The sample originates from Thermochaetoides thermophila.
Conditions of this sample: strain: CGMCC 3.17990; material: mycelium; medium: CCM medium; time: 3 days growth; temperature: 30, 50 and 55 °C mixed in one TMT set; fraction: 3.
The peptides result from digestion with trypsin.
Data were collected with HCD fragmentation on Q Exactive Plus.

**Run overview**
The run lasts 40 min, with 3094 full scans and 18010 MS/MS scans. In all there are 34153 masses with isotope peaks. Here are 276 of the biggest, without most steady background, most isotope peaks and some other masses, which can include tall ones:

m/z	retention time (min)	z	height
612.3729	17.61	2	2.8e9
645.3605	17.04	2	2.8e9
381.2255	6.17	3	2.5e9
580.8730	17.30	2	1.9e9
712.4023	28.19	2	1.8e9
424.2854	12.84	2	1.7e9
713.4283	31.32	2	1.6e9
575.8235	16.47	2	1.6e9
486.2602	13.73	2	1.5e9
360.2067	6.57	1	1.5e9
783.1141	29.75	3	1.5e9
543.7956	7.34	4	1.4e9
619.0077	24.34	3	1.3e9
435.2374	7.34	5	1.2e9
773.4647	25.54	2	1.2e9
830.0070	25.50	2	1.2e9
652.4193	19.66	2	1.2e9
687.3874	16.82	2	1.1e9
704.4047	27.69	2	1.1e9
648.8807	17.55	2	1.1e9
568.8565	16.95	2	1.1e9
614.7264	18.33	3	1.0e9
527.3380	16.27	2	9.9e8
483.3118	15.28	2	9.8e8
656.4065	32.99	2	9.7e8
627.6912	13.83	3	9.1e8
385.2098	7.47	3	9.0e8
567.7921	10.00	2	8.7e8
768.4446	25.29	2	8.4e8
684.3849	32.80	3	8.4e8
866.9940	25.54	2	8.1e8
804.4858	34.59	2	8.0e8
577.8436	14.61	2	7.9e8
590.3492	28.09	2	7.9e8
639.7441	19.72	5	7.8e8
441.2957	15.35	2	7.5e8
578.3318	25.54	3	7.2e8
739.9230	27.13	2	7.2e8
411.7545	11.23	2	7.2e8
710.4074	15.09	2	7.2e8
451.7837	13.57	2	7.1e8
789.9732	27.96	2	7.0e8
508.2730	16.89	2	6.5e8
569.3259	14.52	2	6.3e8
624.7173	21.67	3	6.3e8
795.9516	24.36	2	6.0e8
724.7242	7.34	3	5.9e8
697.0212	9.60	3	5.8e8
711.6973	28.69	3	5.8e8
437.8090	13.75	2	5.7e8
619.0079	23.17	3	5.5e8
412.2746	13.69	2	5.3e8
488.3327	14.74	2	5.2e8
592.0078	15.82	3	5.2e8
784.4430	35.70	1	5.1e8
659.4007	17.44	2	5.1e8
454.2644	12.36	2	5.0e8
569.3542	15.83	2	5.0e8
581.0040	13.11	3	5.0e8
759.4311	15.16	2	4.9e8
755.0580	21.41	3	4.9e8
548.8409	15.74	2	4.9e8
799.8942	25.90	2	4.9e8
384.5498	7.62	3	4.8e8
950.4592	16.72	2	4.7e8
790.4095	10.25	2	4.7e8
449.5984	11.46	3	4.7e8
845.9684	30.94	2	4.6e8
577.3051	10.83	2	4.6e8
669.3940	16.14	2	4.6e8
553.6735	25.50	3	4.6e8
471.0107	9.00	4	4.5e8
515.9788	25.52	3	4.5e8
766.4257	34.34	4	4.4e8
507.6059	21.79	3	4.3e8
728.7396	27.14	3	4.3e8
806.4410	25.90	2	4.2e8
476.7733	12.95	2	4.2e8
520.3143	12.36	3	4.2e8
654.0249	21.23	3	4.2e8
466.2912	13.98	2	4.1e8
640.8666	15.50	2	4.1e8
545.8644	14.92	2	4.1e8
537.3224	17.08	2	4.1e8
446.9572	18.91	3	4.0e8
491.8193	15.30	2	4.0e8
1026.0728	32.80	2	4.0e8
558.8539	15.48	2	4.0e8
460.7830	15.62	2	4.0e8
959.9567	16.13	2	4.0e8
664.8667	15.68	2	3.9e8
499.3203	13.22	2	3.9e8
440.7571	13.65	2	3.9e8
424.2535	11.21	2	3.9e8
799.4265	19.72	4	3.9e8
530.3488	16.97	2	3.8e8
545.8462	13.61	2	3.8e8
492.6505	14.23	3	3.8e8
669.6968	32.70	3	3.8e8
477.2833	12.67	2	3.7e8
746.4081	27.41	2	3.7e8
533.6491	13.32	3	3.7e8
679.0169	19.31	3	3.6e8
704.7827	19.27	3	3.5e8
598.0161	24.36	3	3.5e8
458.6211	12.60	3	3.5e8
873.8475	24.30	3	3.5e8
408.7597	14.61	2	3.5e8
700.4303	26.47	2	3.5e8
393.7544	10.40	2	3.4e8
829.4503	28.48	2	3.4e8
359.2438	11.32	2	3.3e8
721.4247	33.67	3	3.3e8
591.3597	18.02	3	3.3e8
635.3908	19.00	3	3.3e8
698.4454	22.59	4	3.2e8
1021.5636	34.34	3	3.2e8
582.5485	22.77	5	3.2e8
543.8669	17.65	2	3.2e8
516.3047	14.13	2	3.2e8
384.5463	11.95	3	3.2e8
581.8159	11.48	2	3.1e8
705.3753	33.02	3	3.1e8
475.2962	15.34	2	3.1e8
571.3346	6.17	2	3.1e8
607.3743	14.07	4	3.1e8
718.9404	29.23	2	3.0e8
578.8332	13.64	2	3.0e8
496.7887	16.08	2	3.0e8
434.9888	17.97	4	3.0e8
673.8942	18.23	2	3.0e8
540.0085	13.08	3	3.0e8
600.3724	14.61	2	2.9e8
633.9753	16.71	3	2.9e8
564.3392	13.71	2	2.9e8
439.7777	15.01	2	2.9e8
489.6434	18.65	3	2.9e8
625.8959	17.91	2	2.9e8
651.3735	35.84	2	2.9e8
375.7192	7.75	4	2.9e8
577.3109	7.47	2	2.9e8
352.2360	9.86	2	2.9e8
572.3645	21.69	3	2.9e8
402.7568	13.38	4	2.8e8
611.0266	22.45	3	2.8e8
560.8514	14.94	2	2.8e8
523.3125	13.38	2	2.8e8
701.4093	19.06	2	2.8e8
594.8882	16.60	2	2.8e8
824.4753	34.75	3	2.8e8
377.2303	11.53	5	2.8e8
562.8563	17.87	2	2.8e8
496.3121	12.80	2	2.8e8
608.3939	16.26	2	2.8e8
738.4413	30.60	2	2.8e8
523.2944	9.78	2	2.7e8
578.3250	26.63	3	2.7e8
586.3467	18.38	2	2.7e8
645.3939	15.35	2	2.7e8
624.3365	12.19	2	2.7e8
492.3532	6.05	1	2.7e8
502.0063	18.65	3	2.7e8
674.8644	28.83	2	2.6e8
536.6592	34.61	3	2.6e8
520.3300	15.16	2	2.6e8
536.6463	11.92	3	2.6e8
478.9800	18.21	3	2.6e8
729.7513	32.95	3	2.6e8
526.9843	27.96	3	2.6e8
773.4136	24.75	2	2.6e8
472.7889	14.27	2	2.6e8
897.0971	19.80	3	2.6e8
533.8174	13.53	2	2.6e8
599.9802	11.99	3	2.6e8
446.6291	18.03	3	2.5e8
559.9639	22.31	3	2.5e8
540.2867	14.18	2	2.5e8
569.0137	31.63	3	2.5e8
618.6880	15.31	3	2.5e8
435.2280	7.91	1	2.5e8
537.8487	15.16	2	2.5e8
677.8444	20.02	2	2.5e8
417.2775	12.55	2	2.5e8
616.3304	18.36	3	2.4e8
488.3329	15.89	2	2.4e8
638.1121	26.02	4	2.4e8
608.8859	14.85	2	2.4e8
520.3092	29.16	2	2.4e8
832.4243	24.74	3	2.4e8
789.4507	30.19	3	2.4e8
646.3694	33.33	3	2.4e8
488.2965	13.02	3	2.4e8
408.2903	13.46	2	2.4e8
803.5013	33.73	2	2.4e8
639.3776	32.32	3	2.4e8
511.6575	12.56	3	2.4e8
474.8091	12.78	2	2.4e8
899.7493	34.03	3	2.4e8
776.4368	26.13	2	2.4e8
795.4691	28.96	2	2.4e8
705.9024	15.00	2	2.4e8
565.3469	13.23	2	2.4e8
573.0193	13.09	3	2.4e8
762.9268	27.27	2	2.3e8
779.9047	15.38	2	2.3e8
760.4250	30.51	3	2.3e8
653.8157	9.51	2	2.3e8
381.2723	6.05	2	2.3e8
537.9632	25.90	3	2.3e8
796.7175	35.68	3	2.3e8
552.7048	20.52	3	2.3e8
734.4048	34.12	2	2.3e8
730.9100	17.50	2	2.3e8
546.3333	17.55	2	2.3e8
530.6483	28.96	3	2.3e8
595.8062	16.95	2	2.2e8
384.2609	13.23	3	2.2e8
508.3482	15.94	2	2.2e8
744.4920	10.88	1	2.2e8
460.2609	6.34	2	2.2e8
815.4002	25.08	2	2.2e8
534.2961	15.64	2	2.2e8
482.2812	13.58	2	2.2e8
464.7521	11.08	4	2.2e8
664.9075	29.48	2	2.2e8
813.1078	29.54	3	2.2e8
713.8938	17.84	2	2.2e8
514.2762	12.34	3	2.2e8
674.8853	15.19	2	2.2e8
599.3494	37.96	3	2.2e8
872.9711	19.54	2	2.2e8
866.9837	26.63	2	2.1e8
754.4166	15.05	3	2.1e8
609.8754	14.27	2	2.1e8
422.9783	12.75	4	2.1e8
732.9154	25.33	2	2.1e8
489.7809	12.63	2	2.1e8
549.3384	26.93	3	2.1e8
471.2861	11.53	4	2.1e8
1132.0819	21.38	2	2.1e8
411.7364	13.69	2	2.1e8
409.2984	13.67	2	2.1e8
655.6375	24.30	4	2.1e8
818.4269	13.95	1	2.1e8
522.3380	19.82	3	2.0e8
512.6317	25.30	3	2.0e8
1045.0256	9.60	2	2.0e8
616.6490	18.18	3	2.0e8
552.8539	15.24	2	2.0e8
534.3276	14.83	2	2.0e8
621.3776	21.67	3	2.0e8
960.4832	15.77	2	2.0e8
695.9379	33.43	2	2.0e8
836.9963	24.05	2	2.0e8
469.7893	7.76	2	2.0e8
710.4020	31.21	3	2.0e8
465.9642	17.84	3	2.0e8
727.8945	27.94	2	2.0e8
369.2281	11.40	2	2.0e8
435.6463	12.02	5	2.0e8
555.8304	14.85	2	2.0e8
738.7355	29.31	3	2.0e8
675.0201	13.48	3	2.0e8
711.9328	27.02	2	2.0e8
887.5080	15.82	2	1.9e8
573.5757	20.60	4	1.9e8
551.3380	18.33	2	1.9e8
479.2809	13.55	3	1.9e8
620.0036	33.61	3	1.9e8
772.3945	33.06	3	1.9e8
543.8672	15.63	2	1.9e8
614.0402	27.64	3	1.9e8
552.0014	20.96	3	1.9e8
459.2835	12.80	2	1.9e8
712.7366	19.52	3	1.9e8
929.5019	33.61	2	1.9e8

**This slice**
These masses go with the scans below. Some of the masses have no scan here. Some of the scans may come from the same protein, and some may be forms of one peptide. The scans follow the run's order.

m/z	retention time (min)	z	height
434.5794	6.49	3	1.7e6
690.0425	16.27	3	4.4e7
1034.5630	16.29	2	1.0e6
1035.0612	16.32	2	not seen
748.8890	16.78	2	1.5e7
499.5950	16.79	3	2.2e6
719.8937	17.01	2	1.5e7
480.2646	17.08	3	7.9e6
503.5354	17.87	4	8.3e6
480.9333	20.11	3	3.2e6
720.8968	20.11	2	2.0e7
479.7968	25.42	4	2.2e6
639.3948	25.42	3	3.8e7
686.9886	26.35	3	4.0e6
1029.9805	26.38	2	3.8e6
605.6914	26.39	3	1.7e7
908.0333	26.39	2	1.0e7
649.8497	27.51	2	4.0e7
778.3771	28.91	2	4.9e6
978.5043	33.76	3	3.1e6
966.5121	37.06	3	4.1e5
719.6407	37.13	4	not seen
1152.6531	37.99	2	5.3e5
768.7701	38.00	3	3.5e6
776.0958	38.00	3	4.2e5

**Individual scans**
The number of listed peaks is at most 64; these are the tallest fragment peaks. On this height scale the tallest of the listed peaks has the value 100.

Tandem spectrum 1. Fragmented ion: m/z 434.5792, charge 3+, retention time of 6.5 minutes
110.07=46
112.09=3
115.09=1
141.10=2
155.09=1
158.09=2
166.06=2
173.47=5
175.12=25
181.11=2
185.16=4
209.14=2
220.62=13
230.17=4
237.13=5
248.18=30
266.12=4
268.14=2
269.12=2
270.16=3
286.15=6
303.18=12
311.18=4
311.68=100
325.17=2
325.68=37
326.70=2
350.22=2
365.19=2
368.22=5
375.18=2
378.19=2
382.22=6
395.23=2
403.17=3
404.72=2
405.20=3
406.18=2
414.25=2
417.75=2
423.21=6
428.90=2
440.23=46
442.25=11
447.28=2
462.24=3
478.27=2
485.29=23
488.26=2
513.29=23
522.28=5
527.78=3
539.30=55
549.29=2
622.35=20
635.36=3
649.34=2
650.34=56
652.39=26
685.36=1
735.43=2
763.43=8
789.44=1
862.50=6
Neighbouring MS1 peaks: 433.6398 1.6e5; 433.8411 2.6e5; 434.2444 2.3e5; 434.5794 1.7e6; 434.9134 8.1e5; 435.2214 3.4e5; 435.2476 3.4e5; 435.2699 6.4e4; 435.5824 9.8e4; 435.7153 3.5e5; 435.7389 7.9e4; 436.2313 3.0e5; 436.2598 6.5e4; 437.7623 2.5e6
Candidates:
* (+229.16)-Q(-17.03)TAHLVHQR (prob. 0.75)
Protein: EDC4-like protein pdc1 beta-propeller domain-containing protein (CTHT_0007720, G0RYS4, Chaetomium thermophilum), if the peptide is right
Peak labels: 110.07 (imm. H), 112.09 (imm. R-NH3), 158.09 (y1-NH3), 175.12 (y1), 209.14 (internal-VH-CO), 220.62 (y3^2), 230.17 (tag ion), 237.13 (internal-VH), 266.12 (internal-HQ), 270.16 (y4^2), 286.15 (y2-NH3), 303.18 (y2), 325.68 (b4^2), 326.70 (y5^2), 350.22 (internal-HLV), 365.19 (internal-VHQ), 382.22 (b5^2), 395.23 (y6^2), 414.25 (a2), 423.21 (y3-NH3), 428.90 (p-NH3^3), 440.23 (y3), 442.25 (b2), 478.27 (internal-LVHQ), 485.29 (a3), 513.29 (b3), 522.28 (y4-NH3), 539.30 (y4), 622.35 (a4), 635.36 (y5-NH3), 650.34 (b4), 652.39 (y5), 735.43 (a5), 763.43 (b5), 789.44 (y6), 862.50 (b6)

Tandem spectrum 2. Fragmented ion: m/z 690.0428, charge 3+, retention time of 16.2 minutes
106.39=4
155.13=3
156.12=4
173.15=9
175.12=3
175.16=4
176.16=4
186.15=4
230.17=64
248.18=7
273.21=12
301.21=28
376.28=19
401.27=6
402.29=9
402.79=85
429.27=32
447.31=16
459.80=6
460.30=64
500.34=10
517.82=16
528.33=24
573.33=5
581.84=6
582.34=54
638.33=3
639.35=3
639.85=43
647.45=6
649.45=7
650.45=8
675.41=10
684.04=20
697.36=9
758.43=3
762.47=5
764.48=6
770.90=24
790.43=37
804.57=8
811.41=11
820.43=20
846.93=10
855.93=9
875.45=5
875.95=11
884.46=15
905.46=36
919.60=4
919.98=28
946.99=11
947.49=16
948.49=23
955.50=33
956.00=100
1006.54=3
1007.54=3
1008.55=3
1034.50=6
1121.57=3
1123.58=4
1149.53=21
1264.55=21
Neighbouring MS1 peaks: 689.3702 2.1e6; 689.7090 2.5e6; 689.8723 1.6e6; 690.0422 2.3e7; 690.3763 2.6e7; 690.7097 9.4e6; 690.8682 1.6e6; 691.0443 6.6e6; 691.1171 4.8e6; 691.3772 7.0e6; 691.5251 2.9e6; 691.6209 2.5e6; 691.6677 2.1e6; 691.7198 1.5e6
Candidates:
* (+229.16)-AQVFDDEDDK(+229.16)AK(+229.16) (prob. 0.99)
Protein: Uncharacterized protein (CTHT_0060120, G0SEY3, Chaetomium thermophilum)
Peak labels: 230.17 (tag ion), 273.21 (a1), 301.21 (b1), 376.28 (y1), 401.27 (a2), 402.79 (y3^2), 429.27 (b2), 447.31 (y2), 460.30 (y4^2), 500.34 (a3), 517.82 (y5^2), 528.33 (b3), 573.33 (y6-H2O^2), 582.34 (y6^2), 639.85 (y7^2), 675.41 (b4), 684.04 (p-H2O^3), 697.36 (y8^2), 770.90 (y9^2), 790.43 (b5), 804.57 (y3), 811.41 (b10^2), 820.43 (y10^2), 846.93 (b11^2), 875.45 (y11-H2O^2), 875.95 (y11-NH3^2), 884.46 (y11^2), 905.46 (b6), 919.60 (y4), 1034.50 (b7), 1149.53 (b8), 1264.55 (b9)

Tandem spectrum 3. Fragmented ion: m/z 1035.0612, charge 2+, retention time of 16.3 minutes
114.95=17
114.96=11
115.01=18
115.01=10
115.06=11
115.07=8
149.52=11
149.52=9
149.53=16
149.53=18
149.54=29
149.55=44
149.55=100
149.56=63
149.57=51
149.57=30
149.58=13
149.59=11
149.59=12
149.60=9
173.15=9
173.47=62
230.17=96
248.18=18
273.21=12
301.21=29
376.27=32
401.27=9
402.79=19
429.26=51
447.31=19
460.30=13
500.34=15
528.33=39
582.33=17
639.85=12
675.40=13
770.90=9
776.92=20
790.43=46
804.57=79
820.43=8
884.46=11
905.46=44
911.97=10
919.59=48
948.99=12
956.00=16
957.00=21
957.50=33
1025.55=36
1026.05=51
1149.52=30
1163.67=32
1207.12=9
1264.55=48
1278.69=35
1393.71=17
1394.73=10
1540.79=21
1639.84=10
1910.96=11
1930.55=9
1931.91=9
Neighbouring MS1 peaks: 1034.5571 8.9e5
Candidates:
* (+229.16)-AQVFDDEDDK(+229.16)AK(+229.16) at M+1 (prob. 0.99)
Protein: Uncharacterized protein (CTHT_0060120, G0SEY3, Chaetomium thermophilum)
Peak labels: 230.17 (tag ion), 273.21 (a1), 301.21 (b1), 376.27 (y1), 401.27 (a2), 429.26 (b2), 447.31 (y2), 500.34 (a3), 528.33 (b3), 582.33 (y6^2), 639.85 (y7^2), 675.40 (b4), 770.90 (y9^2), 790.43 (b5), 804.57 (y3), 820.43 (y10^2), 884.46 (y11^2), 905.46 (b6), 919.59 (y4), 1025.55 (p-H2O^2), 1026.05 (p-NH3^2), 1149.52 (b8), 1163.67 (y6), 1264.55 (b9), 1278.69 (y7), 1393.71 (y8), 1540.79 (y9), 1639.84 (y10)

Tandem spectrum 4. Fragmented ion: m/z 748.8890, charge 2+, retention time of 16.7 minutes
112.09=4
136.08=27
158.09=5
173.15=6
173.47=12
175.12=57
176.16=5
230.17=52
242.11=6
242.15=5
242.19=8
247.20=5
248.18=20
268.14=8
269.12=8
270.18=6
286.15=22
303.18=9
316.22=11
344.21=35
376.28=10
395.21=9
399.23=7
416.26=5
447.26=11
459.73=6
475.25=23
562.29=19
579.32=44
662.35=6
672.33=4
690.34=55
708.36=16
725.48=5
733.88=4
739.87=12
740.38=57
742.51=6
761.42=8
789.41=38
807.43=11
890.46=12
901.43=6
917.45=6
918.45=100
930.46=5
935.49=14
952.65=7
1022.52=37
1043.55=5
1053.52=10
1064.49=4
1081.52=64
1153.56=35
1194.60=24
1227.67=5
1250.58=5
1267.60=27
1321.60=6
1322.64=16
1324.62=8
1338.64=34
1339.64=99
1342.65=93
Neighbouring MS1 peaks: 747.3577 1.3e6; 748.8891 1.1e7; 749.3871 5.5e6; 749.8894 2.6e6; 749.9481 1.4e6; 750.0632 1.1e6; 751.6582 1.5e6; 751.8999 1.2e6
Candidates:
* (+229.16)-NMSQVEYIQR (prob. 0.99)
Protein: EDC4-like protein pdc1 beta-propeller domain-containing protein (CTHT_0007720, G0RYS4, Chaetomium thermophilum)
Peak labels: 112.09 (imm. R-NH3), 136.08 (imm. Y), 158.09 (y1-NH3), 175.12 (y1), 230.17 (tag ion), 242.15 (internal-IQ), 286.15 (y2-NH3), 303.18 (y2), 316.22 (a1), 344.21 (b1), 399.23 (y3-NH3), 416.26 (y3), 447.26 (a2), 475.25 (b2), 562.29 (b3), 579.32 (y4), 662.35 (a4), 672.33 (b4-H2O), 690.34 (b4), 708.36 (y5), 740.38 (p-NH3^2), 761.42 (a5), 789.41 (b5), 807.43 (y6), 890.46 (a6), 901.43 (b6-NH3), 918.45 (b6), 935.49 (y7), 1022.52 (y8), 1053.52 (a7), 1064.49 (b7-NH3), 1081.52 (b7), 1153.56 (y9), 1194.60 (b8)

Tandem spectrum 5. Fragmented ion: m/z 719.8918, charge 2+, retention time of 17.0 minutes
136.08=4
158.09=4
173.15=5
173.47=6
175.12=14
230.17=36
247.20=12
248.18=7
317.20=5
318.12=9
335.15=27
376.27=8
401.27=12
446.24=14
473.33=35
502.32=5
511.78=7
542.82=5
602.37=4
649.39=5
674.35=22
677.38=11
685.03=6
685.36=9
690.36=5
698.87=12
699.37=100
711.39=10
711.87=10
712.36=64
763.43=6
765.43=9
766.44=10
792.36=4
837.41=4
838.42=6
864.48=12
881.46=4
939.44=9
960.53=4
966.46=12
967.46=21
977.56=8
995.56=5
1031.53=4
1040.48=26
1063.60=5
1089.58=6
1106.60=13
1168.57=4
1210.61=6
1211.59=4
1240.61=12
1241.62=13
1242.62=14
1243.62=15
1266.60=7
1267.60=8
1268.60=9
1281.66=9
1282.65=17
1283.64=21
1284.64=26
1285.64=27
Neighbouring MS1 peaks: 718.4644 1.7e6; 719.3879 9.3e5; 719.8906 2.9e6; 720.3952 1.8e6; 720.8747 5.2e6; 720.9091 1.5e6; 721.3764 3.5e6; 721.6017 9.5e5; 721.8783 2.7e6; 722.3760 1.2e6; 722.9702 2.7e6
Candidates:
* (+229.16)-SELDYEPK(+229.16) (prob. 0.99)
Protein: EDC4-like protein pdc1 beta-propeller domain-containing protein (CTHT_0007720, G0RYS4, Chaetomium thermophilum)
Peak labels: 136.08 (imm. Y), 230.17 (tag ion), 317.20 (b1), 376.27 (y1), 446.24 (b2), 473.33 (y2), 602.37 (y3), 674.35 (b4), 765.43 (y4), 837.41 (b5), 966.46 (b6)

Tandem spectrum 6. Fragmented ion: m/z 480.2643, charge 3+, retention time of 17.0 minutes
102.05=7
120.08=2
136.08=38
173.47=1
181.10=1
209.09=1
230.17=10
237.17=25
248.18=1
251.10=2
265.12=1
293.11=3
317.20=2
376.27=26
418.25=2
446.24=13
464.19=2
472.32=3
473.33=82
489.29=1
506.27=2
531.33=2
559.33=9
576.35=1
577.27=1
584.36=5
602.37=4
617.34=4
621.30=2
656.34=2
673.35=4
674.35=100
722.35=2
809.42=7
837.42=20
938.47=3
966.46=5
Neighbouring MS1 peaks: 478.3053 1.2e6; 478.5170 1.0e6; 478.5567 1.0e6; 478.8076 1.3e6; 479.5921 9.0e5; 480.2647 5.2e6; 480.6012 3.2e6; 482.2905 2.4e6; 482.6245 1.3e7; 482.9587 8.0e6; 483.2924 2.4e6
The same neutral mass as scan 5, in a different charge state and at about the same time. Recurring here: that scan's b1, b2, b4, b5, b6, y1, y2 and y3.
Candidates:
* (+229.16)-SELDYEPK(+229.16) (prob. 0.99)
Protein: EDC4-like protein pdc1 beta-propeller domain-containing protein (CTHT_0007720, G0RYS4, Chaetomium thermophilum)
Peak labels: 102.05 (imm. E), 136.08 (imm. Y), 230.17 (tag ion), 237.17 (y2^2), 265.12 (internal-YE-CO), 293.11 (internal-YE), 317.20 (b1), 376.27 (y1), 418.25 (a2), 446.24 (b2), 473.33 (y2), 531.33 (a3), 559.33 (b3), 584.36 (y3-H2O), 602.37 (y3), 656.34 (b4-H2O), 674.35 (b4), 809.42 (a5), 837.42 (b5), 938.47 (a6), 966.46 (b6)

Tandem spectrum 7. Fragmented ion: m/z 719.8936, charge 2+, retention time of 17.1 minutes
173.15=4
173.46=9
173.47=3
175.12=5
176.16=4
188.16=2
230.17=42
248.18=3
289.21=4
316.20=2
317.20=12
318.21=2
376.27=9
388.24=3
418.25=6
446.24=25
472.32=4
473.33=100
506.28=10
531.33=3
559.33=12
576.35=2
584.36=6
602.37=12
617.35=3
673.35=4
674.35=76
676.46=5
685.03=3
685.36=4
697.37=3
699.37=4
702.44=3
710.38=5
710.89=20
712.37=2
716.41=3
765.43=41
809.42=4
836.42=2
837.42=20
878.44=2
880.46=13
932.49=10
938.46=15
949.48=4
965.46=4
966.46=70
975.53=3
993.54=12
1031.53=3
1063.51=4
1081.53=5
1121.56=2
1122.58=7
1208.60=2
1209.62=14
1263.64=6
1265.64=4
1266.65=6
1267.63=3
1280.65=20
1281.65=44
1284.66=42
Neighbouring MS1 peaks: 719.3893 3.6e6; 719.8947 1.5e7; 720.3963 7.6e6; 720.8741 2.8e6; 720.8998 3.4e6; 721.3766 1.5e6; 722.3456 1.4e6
The same neutral mass as scan 6, at another charge and at about the same time. Recurring here: scan 6's b2, b3, b4, b5, b6, y1, y2 and y3.
Candidates:
* (+229.16)-SELDYEPK(+229.16) (prob. 0.99)
Protein: EDC4-like protein pdc1 beta-propeller domain-containing protein (CTHT_0007720, G0RYS4, Chaetomium thermophilum)
Peak labels: 230.17 (tag ion), 289.21 (a1), 317.20 (b1), 376.27 (y1), 418.25 (a2), 446.24 (b2), 473.33 (y2), 531.33 (a3), 559.33 (b3), 584.36 (y3-H2O), 602.37 (y3), 674.35 (b4), 710.89 (p-H2O^2), 765.43 (y4), 809.42 (a5), 837.42 (b5), 880.46 (y5), 938.46 (a6), 966.46 (b6), 975.53 (y6-H2O), 993.54 (y6), 1063.51 (b7), 1122.58 (y7)

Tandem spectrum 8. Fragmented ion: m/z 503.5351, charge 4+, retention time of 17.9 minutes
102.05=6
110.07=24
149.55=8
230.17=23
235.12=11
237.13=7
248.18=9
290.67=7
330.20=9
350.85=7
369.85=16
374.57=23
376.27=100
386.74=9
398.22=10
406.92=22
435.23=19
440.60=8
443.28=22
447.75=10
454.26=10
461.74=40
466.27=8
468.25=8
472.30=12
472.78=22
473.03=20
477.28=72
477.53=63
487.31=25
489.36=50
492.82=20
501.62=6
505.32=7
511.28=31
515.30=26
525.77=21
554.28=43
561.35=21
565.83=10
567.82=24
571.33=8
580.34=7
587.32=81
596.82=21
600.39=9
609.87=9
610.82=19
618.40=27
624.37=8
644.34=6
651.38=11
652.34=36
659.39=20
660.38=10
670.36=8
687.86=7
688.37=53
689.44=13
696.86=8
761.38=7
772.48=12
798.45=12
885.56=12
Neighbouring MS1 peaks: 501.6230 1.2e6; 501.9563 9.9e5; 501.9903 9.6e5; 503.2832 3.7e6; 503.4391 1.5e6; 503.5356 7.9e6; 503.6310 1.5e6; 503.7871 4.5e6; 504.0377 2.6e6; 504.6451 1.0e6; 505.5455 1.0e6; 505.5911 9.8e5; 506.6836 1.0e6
Candidates:
* (+229.16)-AAAHAFHDGLTAELK(+229.16) at M+1 (prob. 0.99)
Protein: Short-chain dehydrogenase/reductase 3 (CTHT_0053510, G0SDZ1, Chaetomium thermophilum)
Peak labels: 102.05 (imm. E), 110.07 (imm. H), 230.17 (tag ion), 290.67 (b4^2), 350.85 (b8^3), 369.85 (b9^3), 376.27 (y1), 386.74 (y5-H2O^2), 443.28 (b3), 468.25 (b7^2), 489.36 (y2), 525.77 (b8^2), 554.28 (b9^2), 580.34 (b4), 600.39 (y3-H2O), 610.82 (b10^2), 618.40 (y3), 651.38 (b5), 652.34 (b11-H2O^2), 687.86 (b12-H2O^2), 689.44 (y4), 696.86 (b12^2), 761.38 (b13^2), 772.48 (y5-H2O), 798.45 (b6), 885.56 (y6-H2O)

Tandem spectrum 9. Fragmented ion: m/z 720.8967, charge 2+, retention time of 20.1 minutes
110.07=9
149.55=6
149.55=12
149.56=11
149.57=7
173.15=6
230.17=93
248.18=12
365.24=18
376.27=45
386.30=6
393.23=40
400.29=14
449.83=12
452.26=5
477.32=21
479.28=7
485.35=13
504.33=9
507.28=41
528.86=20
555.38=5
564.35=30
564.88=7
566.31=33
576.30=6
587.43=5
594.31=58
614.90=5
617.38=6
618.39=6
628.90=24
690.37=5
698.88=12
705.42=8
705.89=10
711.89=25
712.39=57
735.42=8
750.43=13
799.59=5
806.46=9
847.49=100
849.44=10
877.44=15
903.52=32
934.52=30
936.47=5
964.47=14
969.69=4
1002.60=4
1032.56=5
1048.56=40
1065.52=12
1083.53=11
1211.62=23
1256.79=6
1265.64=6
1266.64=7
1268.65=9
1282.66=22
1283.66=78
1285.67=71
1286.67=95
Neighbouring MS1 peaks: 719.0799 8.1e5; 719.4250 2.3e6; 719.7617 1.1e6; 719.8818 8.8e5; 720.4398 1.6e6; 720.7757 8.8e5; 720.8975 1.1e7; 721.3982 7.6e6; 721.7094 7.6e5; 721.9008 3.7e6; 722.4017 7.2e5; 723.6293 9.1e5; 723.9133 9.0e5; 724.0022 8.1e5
Candidates:
* (+229.16)-YNSPWSTK(+229.16) (prob. 0.99)
Protein: Phosphoribosylformylglycinamidine synthase (CTHT_0031290, G0S4K1, Chaetomium thermophilum)
Peak labels: 230.17 (tag ion), 365.24 (a1), 376.27 (y1), 393.23 (b1), 477.32 (y2), 479.28 (a2), 507.28 (b2), 564.35 (y3), 566.31 (a3), 576.30 (b3-H2O), 594.31 (b3), 711.89 (p-H2O^2), 712.39 (p-NH3^2), 750.43 (y4), 847.49 (y5), 849.44 (a5), 877.44 (b5), 934.52 (y6), 964.47 (b6), 1048.56 (y7), 1065.52 (b7)

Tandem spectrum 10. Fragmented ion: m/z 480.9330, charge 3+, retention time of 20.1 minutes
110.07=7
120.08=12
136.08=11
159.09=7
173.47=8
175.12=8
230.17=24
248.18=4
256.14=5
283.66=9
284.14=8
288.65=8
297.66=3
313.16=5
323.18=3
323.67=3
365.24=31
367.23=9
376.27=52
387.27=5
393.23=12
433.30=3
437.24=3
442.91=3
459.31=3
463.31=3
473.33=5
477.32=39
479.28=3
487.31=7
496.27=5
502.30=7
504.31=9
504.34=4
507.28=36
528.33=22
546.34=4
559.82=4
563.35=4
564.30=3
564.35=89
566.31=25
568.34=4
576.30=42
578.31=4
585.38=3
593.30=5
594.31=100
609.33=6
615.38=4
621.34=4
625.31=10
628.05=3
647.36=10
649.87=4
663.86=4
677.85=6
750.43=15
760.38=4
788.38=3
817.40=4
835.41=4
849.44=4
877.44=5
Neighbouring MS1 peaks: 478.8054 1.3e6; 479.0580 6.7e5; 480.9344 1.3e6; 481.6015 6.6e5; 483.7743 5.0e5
Same neutral mass as scan 9, at another charge and at about the same time. Recurring here: scan 9's b1, b2, b3, b5, y1, y2, y3 and y4.
Candidates:
* (+229.16)-YNSPWSTK(+229.16) (prob. 0.99)
Protein: Phosphoribosylformylglycinamidine synthase (CTHT_0031290, G0S4K1, Chaetomium thermophilum)
Peak labels: 136.08 (imm. Y), 159.09 (imm. W), 230.17 (tag ion), 256.14 (internal-PW-CO), 284.14 (internal-PW), 365.24 (a1), 376.27 (y1), 393.23 (b1), 459.31 (y2-H2O), 477.32 (y2), 479.28 (a2), 507.28 (b2), 546.34 (y3-H2O), 564.35 (y3), 566.31 (a3), 576.30 (b3-H2O), 594.31 (b3), 750.43 (y4), 849.44 (a5), 877.44 (b5)

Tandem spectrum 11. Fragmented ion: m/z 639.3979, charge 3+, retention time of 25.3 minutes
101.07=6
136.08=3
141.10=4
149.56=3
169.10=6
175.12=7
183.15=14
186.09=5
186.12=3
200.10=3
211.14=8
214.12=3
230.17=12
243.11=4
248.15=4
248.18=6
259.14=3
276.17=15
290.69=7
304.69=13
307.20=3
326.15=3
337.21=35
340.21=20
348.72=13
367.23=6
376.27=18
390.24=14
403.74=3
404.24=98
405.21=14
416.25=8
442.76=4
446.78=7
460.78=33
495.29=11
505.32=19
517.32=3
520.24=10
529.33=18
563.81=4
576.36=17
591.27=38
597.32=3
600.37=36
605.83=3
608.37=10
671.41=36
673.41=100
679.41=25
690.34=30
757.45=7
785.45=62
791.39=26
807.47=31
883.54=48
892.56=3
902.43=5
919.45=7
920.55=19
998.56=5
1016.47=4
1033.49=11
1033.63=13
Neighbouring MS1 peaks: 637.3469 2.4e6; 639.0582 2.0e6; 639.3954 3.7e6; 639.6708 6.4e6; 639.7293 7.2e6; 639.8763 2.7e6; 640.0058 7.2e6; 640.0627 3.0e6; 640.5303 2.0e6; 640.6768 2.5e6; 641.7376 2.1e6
Candidates:
* (+229.16)-HQLAQLLPLPAEK(+229.16) (prob. 0.99)
Protein: Phosphoribosylformylglycinamidine synthase (CTHT_0031290, G0S4K1, Chaetomium thermophilum)
Peak labels: 101.07 (imm. Q), 141.10 (internal-PA-CO), 169.10 (internal-PA), 183.15 (internal-LP-CO), 200.10 (internal-AQ), 211.14 (internal-LP), 230.17 (tag ion), 248.15 (b2^2), 304.69 (b3^2), 337.21 (y4^2), 340.21 (b4^2), 367.23 (b1), 376.27 (y1), 404.24 (b5^2), 460.78 (b6^2), 495.29 (b2), 505.32 (y2), 517.32 (b7^2), 576.36 (y3), 608.37 (b3), 673.41 (y4), 679.41 (b4), 807.47 (b5), 883.54 (y6), 892.56 (a6), 920.55 (b6), 1033.63 (b7)
Probably co-isolated: (+229.16)-WLAANVNQTVADETR, charge 3, m/z 639.67; its peaks: 175.12 (y1), 276.17 (y2), 405.21 (y3), 520.24 (y4), 529.33 (b2), 591.27 (y5), 600.37 (b3), 671.41 (b4), 690.34 (y6), 785.45 (b5), 791.39 (y7), 919.45 (y8), 998.56 (b7), 1033.49 (y9)

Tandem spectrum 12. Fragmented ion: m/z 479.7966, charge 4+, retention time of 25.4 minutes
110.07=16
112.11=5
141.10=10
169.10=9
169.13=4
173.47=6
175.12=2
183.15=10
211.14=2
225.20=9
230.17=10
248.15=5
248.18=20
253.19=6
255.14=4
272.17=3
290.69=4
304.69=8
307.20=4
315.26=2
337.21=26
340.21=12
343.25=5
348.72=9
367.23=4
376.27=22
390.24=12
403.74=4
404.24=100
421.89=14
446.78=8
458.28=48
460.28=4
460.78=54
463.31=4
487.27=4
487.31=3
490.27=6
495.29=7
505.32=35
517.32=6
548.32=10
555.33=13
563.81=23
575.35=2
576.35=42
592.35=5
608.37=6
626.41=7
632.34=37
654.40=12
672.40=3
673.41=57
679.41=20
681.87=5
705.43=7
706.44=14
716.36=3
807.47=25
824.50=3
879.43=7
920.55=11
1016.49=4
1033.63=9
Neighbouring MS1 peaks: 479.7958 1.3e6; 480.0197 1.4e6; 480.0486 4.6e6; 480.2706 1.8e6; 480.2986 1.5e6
Same neutral mass as scan 11, at another charge and at about the same time. The peaks in common include that scan's b6^2, b7, b7^2, y1, y2, y3, y4 and y4^2.
Candidates:
* (+229.16)-HQLAQLLPLPAEK(+229.16) (prob. 0.99)
Protein: Phosphoribosylformylglycinamidine synthase (CTHT_0031290, G0S4K1, Chaetomium thermophilum)
Peak labels: 110.07 (imm. H), 141.10 (internal-PA-CO), 169.10 (internal-PA), 183.15 (internal-LP-CO), 211.14 (internal-LP), 230.17 (tag ion), 248.15 (b2^2), 304.69 (b3^2), 337.21 (y4^2), 340.21 (b4^2), 367.23 (b1), 376.27 (y1), 404.24 (b5^2), 460.78 (b6^2), 487.31 (y2-H2O), 495.29 (b2), 505.32 (y2), 517.32 (b7^2), 576.35 (y3), 608.37 (b3), 673.41 (y4), 679.41 (b4), 706.44 (b11^2), 807.47 (b5), 920.55 (b6), 1033.63 (b7)

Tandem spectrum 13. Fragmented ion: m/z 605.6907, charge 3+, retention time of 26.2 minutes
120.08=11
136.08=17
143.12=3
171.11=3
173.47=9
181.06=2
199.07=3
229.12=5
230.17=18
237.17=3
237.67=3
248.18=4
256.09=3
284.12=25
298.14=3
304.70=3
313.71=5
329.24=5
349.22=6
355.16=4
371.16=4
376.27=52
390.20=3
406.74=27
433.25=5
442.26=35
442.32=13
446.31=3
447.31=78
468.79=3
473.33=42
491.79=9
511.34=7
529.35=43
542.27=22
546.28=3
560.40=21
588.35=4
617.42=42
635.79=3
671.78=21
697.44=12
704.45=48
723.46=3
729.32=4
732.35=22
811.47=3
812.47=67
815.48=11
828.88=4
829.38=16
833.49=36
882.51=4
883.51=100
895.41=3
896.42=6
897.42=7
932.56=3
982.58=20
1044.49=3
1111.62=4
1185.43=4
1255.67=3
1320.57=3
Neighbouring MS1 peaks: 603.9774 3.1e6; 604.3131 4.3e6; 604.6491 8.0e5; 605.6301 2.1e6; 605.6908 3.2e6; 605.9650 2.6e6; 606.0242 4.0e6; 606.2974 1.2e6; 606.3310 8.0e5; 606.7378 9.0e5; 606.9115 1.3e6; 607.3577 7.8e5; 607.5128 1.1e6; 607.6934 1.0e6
Candidates:
* (+229.16)-VISPADAVESGLAK(+229.16) (prob. 0.99)
Protein: EDC4-like protein pdc1 beta-propeller domain-containing protein (CTHT_0007720, G0RYS4, Chaetomium thermophilum)
Peak labels: 143.12 (internal-AV-CO), 171.11 (internal-AV), 229.12 (internal-VE), 230.17 (tag ion), 284.12 (internal-PAD), 329.24 (b1), 355.16 (internal-PADA), 371.16 (internal-SPAD), 376.27 (y1), 442.32 (b2), 447.31 (y2), 511.34 (b3-H2O), 529.35 (b3), 560.40 (y3), 617.42 (y4), 697.44 (b5), 704.45 (y5), 812.47 (b6), 815.48 (y6-H2O), 833.49 (y6), 883.51 (b7), 932.56 (y7), 982.58 (b8), 1111.62 (b9), 1255.67 (b11)

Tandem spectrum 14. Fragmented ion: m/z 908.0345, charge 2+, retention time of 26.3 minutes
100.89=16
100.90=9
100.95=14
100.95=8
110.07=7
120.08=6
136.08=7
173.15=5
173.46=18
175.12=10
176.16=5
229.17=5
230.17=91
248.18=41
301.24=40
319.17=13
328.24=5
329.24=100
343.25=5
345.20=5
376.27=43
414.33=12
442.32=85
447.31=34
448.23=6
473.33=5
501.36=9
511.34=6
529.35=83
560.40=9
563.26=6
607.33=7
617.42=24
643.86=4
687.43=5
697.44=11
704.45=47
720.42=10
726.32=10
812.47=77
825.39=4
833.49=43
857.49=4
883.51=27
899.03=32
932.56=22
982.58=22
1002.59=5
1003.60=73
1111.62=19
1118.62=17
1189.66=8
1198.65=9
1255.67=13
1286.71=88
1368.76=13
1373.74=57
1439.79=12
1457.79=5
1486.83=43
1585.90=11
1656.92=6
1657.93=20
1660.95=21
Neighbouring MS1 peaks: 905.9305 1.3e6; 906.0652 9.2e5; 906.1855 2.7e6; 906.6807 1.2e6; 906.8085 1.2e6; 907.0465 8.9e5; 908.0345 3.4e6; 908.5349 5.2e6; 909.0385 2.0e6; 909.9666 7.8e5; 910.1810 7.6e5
Same neutral mass as scan 13, in a different charge state and at about the same time. Recurring here: that scan's b11, y1, y2, y3, y4, y5, y6 and y7.
Candidates:
* (+229.16)-VISPADAVESGLAK(+229.16) (prob. 0.99)
Protein: EDC4-like protein pdc1 beta-propeller domain-containing protein (CTHT_0007720, G0RYS4, Chaetomium thermophilum)
Peak labels: 230.17 (tag ion), 301.24 (a1), 329.24 (b1), 376.27 (y1), 414.33 (a2), 442.32 (b2), 447.31 (y2), 501.36 (a3), 511.34 (b3-H2O), 529.35 (b3), 560.40 (y3), 617.42 (y4), 643.86 (y11^2), 687.43 (y5-NH3), 697.44 (b5), 704.45 (y5), 812.47 (b6), 833.49 (y6), 883.51 (b7), 899.03 (p-H2O^2), 932.56 (y7), 982.58 (b8), 1003.60 (y8), 1111.62 (b9), 1118.62 (y9), 1189.66 (y10), 1198.65 (b10), 1255.67 (b11), 1286.71 (y11), 1368.76 (b12), 1373.74 (y12), 1439.79 (b13), 1486.83 (y13)

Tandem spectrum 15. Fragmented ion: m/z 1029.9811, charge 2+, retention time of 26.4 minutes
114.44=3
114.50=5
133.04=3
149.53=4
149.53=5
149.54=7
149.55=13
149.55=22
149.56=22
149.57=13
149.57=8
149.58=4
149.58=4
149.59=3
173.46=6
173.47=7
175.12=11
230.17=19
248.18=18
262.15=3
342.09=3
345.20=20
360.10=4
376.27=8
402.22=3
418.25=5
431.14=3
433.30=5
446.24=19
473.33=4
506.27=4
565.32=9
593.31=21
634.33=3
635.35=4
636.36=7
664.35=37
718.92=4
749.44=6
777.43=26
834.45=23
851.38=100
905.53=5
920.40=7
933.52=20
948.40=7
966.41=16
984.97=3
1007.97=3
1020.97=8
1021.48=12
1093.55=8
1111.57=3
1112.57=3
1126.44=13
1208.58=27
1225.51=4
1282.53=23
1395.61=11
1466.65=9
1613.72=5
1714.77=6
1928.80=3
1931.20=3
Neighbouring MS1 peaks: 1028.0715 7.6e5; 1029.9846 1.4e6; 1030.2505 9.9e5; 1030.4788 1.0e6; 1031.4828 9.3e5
Candidates:
* (+229.16)-DTFALGVC(+57.02)N(+0.98)GC(+57.02)QMLSR (prob. 0.99)
Protein: Phosphoribosylformylglycinamidine synthase (CTHT_0031290, G0S4K1, Chaetomium thermophilum)
Peak labels: 133.04 (imm. C(cam)), 175.12 (y1), 230.17 (tag ion), 262.15 (y2), 345.20 (b1), 418.25 (a2), 446.24 (b2), 506.27 (y4), 565.32 (a3), 593.31 (b3), 634.33 (y5), 636.36 (a4), 664.35 (b4), 749.44 (a5), 777.43 (b5), 834.45 (b6), 851.38 (y7), 905.53 (a7), 933.52 (b7), 948.40 (y8-H2O), 966.41 (y8), 1020.97 (p-H2O^2), 1021.48 (p-NH3^2), 1093.55 (b8), 1126.44 (y9), 1208.58 (b9), 1225.51 (y10), 1282.53 (y11), 1395.61 (y12), 1466.65 (y13), 1613.72 (y14), 1714.77 (y15)

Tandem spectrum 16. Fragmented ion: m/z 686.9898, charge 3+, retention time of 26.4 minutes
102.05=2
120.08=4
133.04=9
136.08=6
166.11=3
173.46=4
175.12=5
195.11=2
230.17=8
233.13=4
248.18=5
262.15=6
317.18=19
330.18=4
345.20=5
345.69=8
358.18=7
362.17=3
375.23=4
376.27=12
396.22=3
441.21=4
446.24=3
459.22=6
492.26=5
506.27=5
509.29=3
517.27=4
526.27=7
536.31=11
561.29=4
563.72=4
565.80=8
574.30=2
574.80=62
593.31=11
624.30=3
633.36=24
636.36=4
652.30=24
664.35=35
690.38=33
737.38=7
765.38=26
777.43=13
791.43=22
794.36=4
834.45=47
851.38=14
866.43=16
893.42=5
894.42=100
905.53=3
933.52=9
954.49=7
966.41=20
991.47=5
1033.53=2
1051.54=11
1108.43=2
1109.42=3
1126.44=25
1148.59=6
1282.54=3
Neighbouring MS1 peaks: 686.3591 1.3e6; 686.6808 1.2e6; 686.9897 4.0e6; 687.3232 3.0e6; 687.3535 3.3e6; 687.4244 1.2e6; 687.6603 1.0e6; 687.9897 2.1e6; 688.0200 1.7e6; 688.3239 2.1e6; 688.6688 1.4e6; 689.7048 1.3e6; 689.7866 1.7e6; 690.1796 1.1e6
Same neutral mass as scan 15, in a different charge state and at about the same time. Shared peaks include that scan's b7, y1, y2, y4, y7, y8, y9 and y11.
Candidates:
* (+229.16)-DTFALGVC(+57.02)N(+0.98)GC(+57.02)QMLSR (prob. 0.99)
Protein: Phosphoribosylformylglycinamidine synthase (CTHT_0031290, G0S4K1, Chaetomium thermophilum)
Peak labels: 120.08 (imm. F), 133.04 (imm. C(cam)), 175.12 (y1), 230.17 (tag ion), 262.15 (y2), 345.20 (b1), 375.23 (y3), 446.24 (b2), 506.27 (y4), 563.72 (y9^2), 593.31 (b3), 636.36 (a4), 664.35 (b4), 777.43 (b5), 794.36 (y6), 834.45 (b6), 851.38 (y7), 905.53 (a7), 933.52 (b7), 966.41 (y8), 1108.43 (y9-H2O), 1109.42 (y9-NH3), 1126.44 (y9), 1282.54 (y11)

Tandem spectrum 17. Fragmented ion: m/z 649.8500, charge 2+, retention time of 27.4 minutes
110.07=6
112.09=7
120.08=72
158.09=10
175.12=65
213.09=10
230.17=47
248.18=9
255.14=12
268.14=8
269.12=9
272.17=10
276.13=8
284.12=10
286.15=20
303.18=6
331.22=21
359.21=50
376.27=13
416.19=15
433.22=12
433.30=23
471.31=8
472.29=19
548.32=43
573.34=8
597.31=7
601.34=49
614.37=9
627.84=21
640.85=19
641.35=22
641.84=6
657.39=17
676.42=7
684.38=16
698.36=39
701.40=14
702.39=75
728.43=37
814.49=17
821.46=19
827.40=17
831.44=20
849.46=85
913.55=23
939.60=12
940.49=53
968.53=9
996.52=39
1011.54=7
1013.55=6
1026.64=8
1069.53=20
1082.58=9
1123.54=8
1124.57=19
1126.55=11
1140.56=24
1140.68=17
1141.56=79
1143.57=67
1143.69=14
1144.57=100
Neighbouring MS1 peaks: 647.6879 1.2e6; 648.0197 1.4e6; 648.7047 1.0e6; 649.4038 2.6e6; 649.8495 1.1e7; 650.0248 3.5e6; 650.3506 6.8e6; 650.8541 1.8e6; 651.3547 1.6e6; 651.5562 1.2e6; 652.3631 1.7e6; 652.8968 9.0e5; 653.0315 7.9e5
Candidates:
* (+229.16)-ELETFFQR (prob. 0.99)
Protein: Phosphoribosylformylglycinamidine synthase (CTHT_0031290, G0S4K1, Chaetomium thermophilum)
Peak labels: 112.09 (imm. R-NH3), 120.08 (imm. F), 158.09 (y1-NH3), 175.12 (y1), 230.17 (tag ion), 276.13 (internal-FQ), 286.15 (y2-NH3), 303.18 (y2), 331.22 (a1), 359.21 (b1), 433.22 (y3-NH3), 472.29 (b2), 573.34 (a3), 597.31 (y4), 601.34 (b3), 640.85 (p-H2O^2), 641.35 (p-H2O^2 M+1), 684.38 (b4-H2O), 698.36 (y5), 702.39 (b4), 821.46 (a5), 827.40 (y6), 831.44 (b5-H2O), 849.46 (b5), 940.49 (y7), 968.53 (a6), 996.52 (b6)

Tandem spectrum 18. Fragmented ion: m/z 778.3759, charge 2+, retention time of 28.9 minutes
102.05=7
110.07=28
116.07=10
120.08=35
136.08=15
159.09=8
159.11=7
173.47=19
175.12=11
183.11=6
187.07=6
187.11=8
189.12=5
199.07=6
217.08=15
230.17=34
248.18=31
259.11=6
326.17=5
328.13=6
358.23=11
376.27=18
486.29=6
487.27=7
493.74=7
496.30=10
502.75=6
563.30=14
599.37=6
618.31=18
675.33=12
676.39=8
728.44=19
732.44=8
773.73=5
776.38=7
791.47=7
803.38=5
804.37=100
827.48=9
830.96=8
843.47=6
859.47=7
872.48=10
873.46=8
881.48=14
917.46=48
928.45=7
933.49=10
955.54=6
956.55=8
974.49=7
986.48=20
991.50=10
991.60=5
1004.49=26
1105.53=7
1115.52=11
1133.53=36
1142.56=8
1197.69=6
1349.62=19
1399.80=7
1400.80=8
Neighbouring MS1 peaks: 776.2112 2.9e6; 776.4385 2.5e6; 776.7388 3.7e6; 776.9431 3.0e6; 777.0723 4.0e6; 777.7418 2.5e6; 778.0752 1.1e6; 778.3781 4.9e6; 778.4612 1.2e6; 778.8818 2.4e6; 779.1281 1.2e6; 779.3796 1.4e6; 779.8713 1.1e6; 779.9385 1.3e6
Candidates:
* (+229.16)-QEMGEISEFSVA (prob. 0.99)
Protein: Putative ADP-ribosylation factor-binding protein (CTHT_0017470, G0S2J7, Chaetomium thermophilum)
Peak labels: 102.05 (imm. E), 120.08 (imm. F), 159.11 (internal-SV-CO), 187.07 (internal-GE), 187.11 (internal-SV), 189.12 (y2), 199.07 (internal-SE-H2O), 217.08 (internal-SE), 230.17 (tag ion), 358.23 (b1), 487.27 (b2), 618.31 (b3), 675.33 (b4), 776.38 (a5), 804.37 (b5), 917.46 (b6), 986.48 (b7-H2O), 1004.49 (b7), 1105.53 (a8), 1115.52 (b8-H2O), 1133.53 (b8), 1349.62 (b10-H2O)

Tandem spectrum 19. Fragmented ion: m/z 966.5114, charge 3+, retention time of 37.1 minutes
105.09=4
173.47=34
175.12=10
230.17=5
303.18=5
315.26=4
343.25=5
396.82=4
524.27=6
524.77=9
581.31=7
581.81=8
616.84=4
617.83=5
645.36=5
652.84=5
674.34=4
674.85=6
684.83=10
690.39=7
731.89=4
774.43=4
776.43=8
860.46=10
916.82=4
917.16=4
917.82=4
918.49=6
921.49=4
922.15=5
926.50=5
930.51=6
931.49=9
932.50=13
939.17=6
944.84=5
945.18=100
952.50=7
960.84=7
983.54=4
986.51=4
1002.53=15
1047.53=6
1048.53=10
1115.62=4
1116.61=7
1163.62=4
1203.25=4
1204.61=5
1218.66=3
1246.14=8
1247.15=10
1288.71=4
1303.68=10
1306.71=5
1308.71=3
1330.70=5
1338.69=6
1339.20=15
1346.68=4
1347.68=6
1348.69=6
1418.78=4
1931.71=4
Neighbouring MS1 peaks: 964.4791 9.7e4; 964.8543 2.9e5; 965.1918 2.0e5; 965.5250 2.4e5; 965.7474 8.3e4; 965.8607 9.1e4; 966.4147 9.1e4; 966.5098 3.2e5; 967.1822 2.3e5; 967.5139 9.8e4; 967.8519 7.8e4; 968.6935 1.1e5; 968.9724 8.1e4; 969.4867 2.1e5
Candidates: unidentified

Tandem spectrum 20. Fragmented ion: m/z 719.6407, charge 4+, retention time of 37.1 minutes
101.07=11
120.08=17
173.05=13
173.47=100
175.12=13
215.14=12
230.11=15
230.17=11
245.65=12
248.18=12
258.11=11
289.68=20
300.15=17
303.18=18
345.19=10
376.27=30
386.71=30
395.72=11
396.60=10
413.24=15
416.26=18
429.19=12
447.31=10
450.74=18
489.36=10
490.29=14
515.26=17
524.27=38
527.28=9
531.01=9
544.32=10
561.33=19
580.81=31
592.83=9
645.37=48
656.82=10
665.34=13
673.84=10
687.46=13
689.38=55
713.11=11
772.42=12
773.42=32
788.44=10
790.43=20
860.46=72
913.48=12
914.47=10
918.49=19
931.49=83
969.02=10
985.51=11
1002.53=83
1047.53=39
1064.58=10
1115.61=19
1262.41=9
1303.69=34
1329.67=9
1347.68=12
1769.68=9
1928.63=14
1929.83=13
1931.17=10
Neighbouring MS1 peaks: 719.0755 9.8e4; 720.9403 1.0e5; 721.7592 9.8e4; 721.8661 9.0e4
Candidates:
* (+229.16)-LM(+15.99)AQTQELADIISTLAASQTQLQR (prob. 0.99)
Protein: EDC4-like protein pdc1 beta-propeller domain-containing protein (CTHT_0007720, G0RYS4, Chaetomium thermophilum)
Peak labels: 101.07 (imm. Q), 175.12 (y1), 215.14 (internal-TL), 230.11 (internal-QT), 230.17 (tag ion), 258.11 (internal-QE), 300.15 (internal-LAD), 303.18 (y2), 413.24 (internal-LADI), 416.26 (y3), 429.19 (internal-ELAD), 490.29 (b2), 544.32 (y4), 561.33 (b3), 645.37 (y5), 689.38 (b4), 772.42 (b5-H2O), 773.42 (y6), 790.43 (b5), 860.46 (y7), 913.48 (y8-H2O), 914.47 (y8-NH3), 918.49 (b6), 931.49 (y8), 985.51 (y9-NH3), 1002.53 (y9), 1047.53 (b7), 1115.61 (y10), 1303.69 (y12)

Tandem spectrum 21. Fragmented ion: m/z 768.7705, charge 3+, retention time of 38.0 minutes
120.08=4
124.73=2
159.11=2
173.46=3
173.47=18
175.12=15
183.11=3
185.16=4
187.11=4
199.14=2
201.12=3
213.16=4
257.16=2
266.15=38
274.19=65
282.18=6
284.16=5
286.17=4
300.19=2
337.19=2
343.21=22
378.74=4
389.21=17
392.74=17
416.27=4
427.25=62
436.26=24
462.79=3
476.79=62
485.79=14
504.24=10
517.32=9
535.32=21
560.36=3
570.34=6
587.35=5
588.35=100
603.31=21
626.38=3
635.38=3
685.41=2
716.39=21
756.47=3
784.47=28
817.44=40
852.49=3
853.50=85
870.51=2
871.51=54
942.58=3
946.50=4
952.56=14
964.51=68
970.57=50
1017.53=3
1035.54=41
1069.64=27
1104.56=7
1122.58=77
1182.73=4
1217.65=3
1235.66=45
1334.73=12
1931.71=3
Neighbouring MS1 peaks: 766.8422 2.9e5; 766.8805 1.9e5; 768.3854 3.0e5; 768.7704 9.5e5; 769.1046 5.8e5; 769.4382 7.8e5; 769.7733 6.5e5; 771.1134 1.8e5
Candidates:
* (+229.16)-SVTAPVSVVISAFTLVDDVR (prob. 0.99)
Protein: Phosphoribosylformylglycinamidine synthase (CTHT_0031290, G0S4K1, Chaetomium thermophilum)
Peak labels: 120.08 (imm. F), 159.11 (internal-VS-CO), 175.12 (y1), 183.11 (internal-VT-H2O), 185.16 (internal-VI-CO), 187.11 (internal-VS), 199.14 (internal-VV), 201.12 (internal-VT), 213.16 (internal-VI), 257.16 (y2-NH3), 266.15 (internal-PVS-H2O), 274.19 (y2), 282.18 (internal-VIS-H2O), 284.16 (internal-PVS), 286.17 (internal-VSV), 300.19 (internal-VIS), 389.21 (y3), 416.27 (b2), 504.24 (y4), 517.32 (b3), 560.36 (a4), 570.34 (b4-H2O), 588.35 (b4), 603.31 (y5), 685.41 (b5), 716.39 (y6), 756.47 (a6), 784.47 (b6), 817.44 (y7), 853.50 (b7-H2O), 871.51 (b7), 942.58 (a8), 946.50 (y8-H2O), 952.56 (b8-H2O), 964.51 (y8), 970.57 (b8), 1017.53 (y9-H2O), 1035.54 (y9), 1069.64 (b9), 1104.56 (y10-H2O), 1122.58 (y10), 1182.73 (b10), 1217.65 (y11-H2O), 1235.66 (y11), 1334.73 (y12)

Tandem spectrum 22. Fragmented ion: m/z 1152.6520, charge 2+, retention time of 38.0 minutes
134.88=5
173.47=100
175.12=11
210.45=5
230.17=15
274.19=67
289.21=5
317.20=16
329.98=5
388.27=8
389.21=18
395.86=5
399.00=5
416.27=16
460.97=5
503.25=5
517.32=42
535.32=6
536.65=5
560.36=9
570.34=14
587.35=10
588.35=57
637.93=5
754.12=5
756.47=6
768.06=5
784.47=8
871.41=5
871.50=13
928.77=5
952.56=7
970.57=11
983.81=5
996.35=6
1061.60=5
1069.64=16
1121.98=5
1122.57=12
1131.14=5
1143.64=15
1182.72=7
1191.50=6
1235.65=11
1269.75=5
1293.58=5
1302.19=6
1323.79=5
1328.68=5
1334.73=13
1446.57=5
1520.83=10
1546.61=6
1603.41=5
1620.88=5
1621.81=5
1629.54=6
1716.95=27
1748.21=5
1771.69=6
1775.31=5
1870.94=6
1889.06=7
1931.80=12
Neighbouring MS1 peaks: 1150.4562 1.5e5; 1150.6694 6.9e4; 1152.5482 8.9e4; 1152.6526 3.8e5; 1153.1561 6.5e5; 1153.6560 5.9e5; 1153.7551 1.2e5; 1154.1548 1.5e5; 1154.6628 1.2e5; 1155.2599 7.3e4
Same neutral mass as scan 21, in a different charge state and at about the same time. Shared peaks include scan 21's b9, b10, y1, y2, y3, y10, y11 and y12.
Candidates:
* (+229.16)-SVTAPVSVVISAFTLVDDVR (prob. 0.99)
Protein: Phosphoribosylformylglycinamidine synthase (CTHT_0031290, G0S4K1, Chaetomium thermophilum)
Peak labels: 175.12 (y1), 230.17 (tag ion), 274.19 (y2), 289.21 (a1), 317.20 (b1), 388.27 (a2), 389.21 (y3), 416.27 (b2), 517.32 (b3), 560.36 (a4), 570.34 (b4-H2O), 588.35 (b4), 756.47 (a6), 784.47 (b6), 871.50 (b7), 952.56 (b8-H2O), 970.57 (b8), 1069.64 (b9), 1122.57 (y10), 1143.64 (p-H2O^2), 1182.72 (b10), 1235.65 (y11), 1269.75 (b11), 1334.73 (y12), 1520.83 (y14), 1716.95 (y16)

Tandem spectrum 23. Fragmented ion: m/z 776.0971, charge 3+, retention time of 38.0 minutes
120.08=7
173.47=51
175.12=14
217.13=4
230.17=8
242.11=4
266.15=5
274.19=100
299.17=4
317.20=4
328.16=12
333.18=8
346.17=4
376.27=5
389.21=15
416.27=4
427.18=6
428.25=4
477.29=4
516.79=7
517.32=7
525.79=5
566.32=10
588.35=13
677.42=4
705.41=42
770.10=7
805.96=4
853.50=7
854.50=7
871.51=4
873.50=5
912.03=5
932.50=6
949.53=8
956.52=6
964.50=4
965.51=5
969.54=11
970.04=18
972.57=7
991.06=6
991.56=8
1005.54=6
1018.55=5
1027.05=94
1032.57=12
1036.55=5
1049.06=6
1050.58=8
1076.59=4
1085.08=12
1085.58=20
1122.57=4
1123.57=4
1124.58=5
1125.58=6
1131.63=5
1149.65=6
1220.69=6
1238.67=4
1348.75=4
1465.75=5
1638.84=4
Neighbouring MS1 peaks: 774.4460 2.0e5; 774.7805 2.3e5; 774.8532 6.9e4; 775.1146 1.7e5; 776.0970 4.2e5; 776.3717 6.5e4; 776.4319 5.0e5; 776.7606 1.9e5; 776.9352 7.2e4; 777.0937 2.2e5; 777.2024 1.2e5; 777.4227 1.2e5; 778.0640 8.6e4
Candidates: no reliable match

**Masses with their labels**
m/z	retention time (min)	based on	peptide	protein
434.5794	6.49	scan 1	(+229.16)-Q(-17.03)TAHLVHQR (uncertain)	EDC4-like protein pdc1 beta-propeller domain-containing protein (G0RYS4), if the peptide is right
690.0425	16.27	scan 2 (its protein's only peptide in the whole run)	(+229.16)-AQVFDDEDDK(+229.16)AK(+229.16)	Uncharacterized protein (G0SEY3) (rests on one peptide)
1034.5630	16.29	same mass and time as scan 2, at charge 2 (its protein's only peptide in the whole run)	(+229.16)-AQVFDDEDDK(+229.16)AK(+229.16)	Uncharacterized protein (G0SEY3) (rests on one peptide)
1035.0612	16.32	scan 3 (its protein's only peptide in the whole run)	(+229.16)-AQVFDDEDDK(+229.16)AK(+229.16) at M+1	Uncharacterized protein (G0SEY3) (rests on one peptide)
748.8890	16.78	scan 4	(+229.16)-NMSQVEYIQR	EDC4-like protein pdc1 beta-propeller domain-containing protein (G0RYS4)
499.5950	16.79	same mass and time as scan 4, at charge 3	(+229.16)-NMSQVEYIQR	EDC4-like protein pdc1 beta-propeller domain-containing protein (G0RYS4)
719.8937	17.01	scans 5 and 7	(+229.16)-SELDYEPK(+229.16)	EDC4-like protein pdc1 beta-propeller domain-containing protein (G0RYS4)
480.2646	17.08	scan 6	(+229.16)-SELDYEPK(+229.16)	EDC4-like protein pdc1 beta-propeller domain-containing protein (G0RYS4)
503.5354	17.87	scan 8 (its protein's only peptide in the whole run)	(+229.16)-AAAHAFHDGLTAELK(+229.16) at M+1	Short-chain dehydrogenase/reductase 3 (G0SDZ1) (rests on one peptide)
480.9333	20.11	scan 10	(+229.16)-YNSPWSTK(+229.16)	Phosphoribosylformylglycinamidine synthase (G0S4K1)
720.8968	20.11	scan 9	(+229.16)-YNSPWSTK(+229.16)	Phosphoribosylformylglycinamidine synthase (G0S4K1)
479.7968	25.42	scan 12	(+229.16)-HQLAQLLPLPAEK(+229.16)	Phosphoribosylformylglycinamidine synthase (G0S4K1)
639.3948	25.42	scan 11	(+229.16)-HQLAQLLPLPAEK(+229.16)	Phosphoribosylformylglycinamidine synthase (G0S4K1)
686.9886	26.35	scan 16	(+229.16)-DTFALGVC(+57.02)N(+0.98)GC(+57.02)QMLSR	Phosphoribosylformylglycinamidine synthase (G0S4K1)
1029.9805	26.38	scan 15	(+229.16)-DTFALGVC(+57.02)N(+0.98)GC(+57.02)QMLSR	Phosphoribosylformylglycinamidine synthase (G0S4K1)
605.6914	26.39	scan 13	(+229.16)-VISPADAVESGLAK(+229.16)	EDC4-like protein pdc1 beta-propeller domain-containing protein (G0RYS4)
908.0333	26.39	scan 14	(+229.16)-VISPADAVESGLAK(+229.16)	EDC4-like protein pdc1 beta-propeller domain-containing protein (G0RYS4)
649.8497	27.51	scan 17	(+229.16)-ELETFFQR	Phosphoribosylformylglycinamidine synthase (G0S4K1)
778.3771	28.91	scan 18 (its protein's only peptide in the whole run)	(+229.16)-QEMGEISEFSVA	Putative ADP-ribosylation factor-binding protein (G0S2J7) (rests on one peptide)
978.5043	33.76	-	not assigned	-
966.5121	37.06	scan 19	not assigned	-
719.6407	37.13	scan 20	(+229.16)-LM(+15.99)AQTQELADIISTLAASQTQLQR	EDC4-like protein pdc1 beta-propeller domain-containing protein (G0RYS4)
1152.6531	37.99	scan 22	(+229.16)-SVTAPVSVVISAFTLVDDVR	Phosphoribosylformylglycinamidine synthase (G0S4K1)
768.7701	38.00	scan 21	(+229.16)-SVTAPVSVVISAFTLVDDVR	Phosphoribosylformylglycinamidine synthase (G0S4K1)
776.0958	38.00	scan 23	not assigned	-

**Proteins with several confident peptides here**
- Scans 4, 5, 6, 7, 13, 14 and 20: 4 peptides of EDC4-like protein pdc1 beta-propeller domain-containing protein (CTHT_0007720, G0RYS4, Chaetomium thermophilum). These scans cover residues 280-287, 894-903, 983-996 and 1369-1392 of its 1659 residues. Scan 1 may belong here too.
- Scans 9, 10, 11, 12, 15, 16, 17, 21 and 22: 5 peptides of Phosphoribosylformylglycinamidine synthase (CTHT_0031290, G0S4K1, Chaetomium thermophilum). These scans cover residues 54-66, 85-92, 830-849, 1172-1179 and 1181-1196 of its 1355 residues.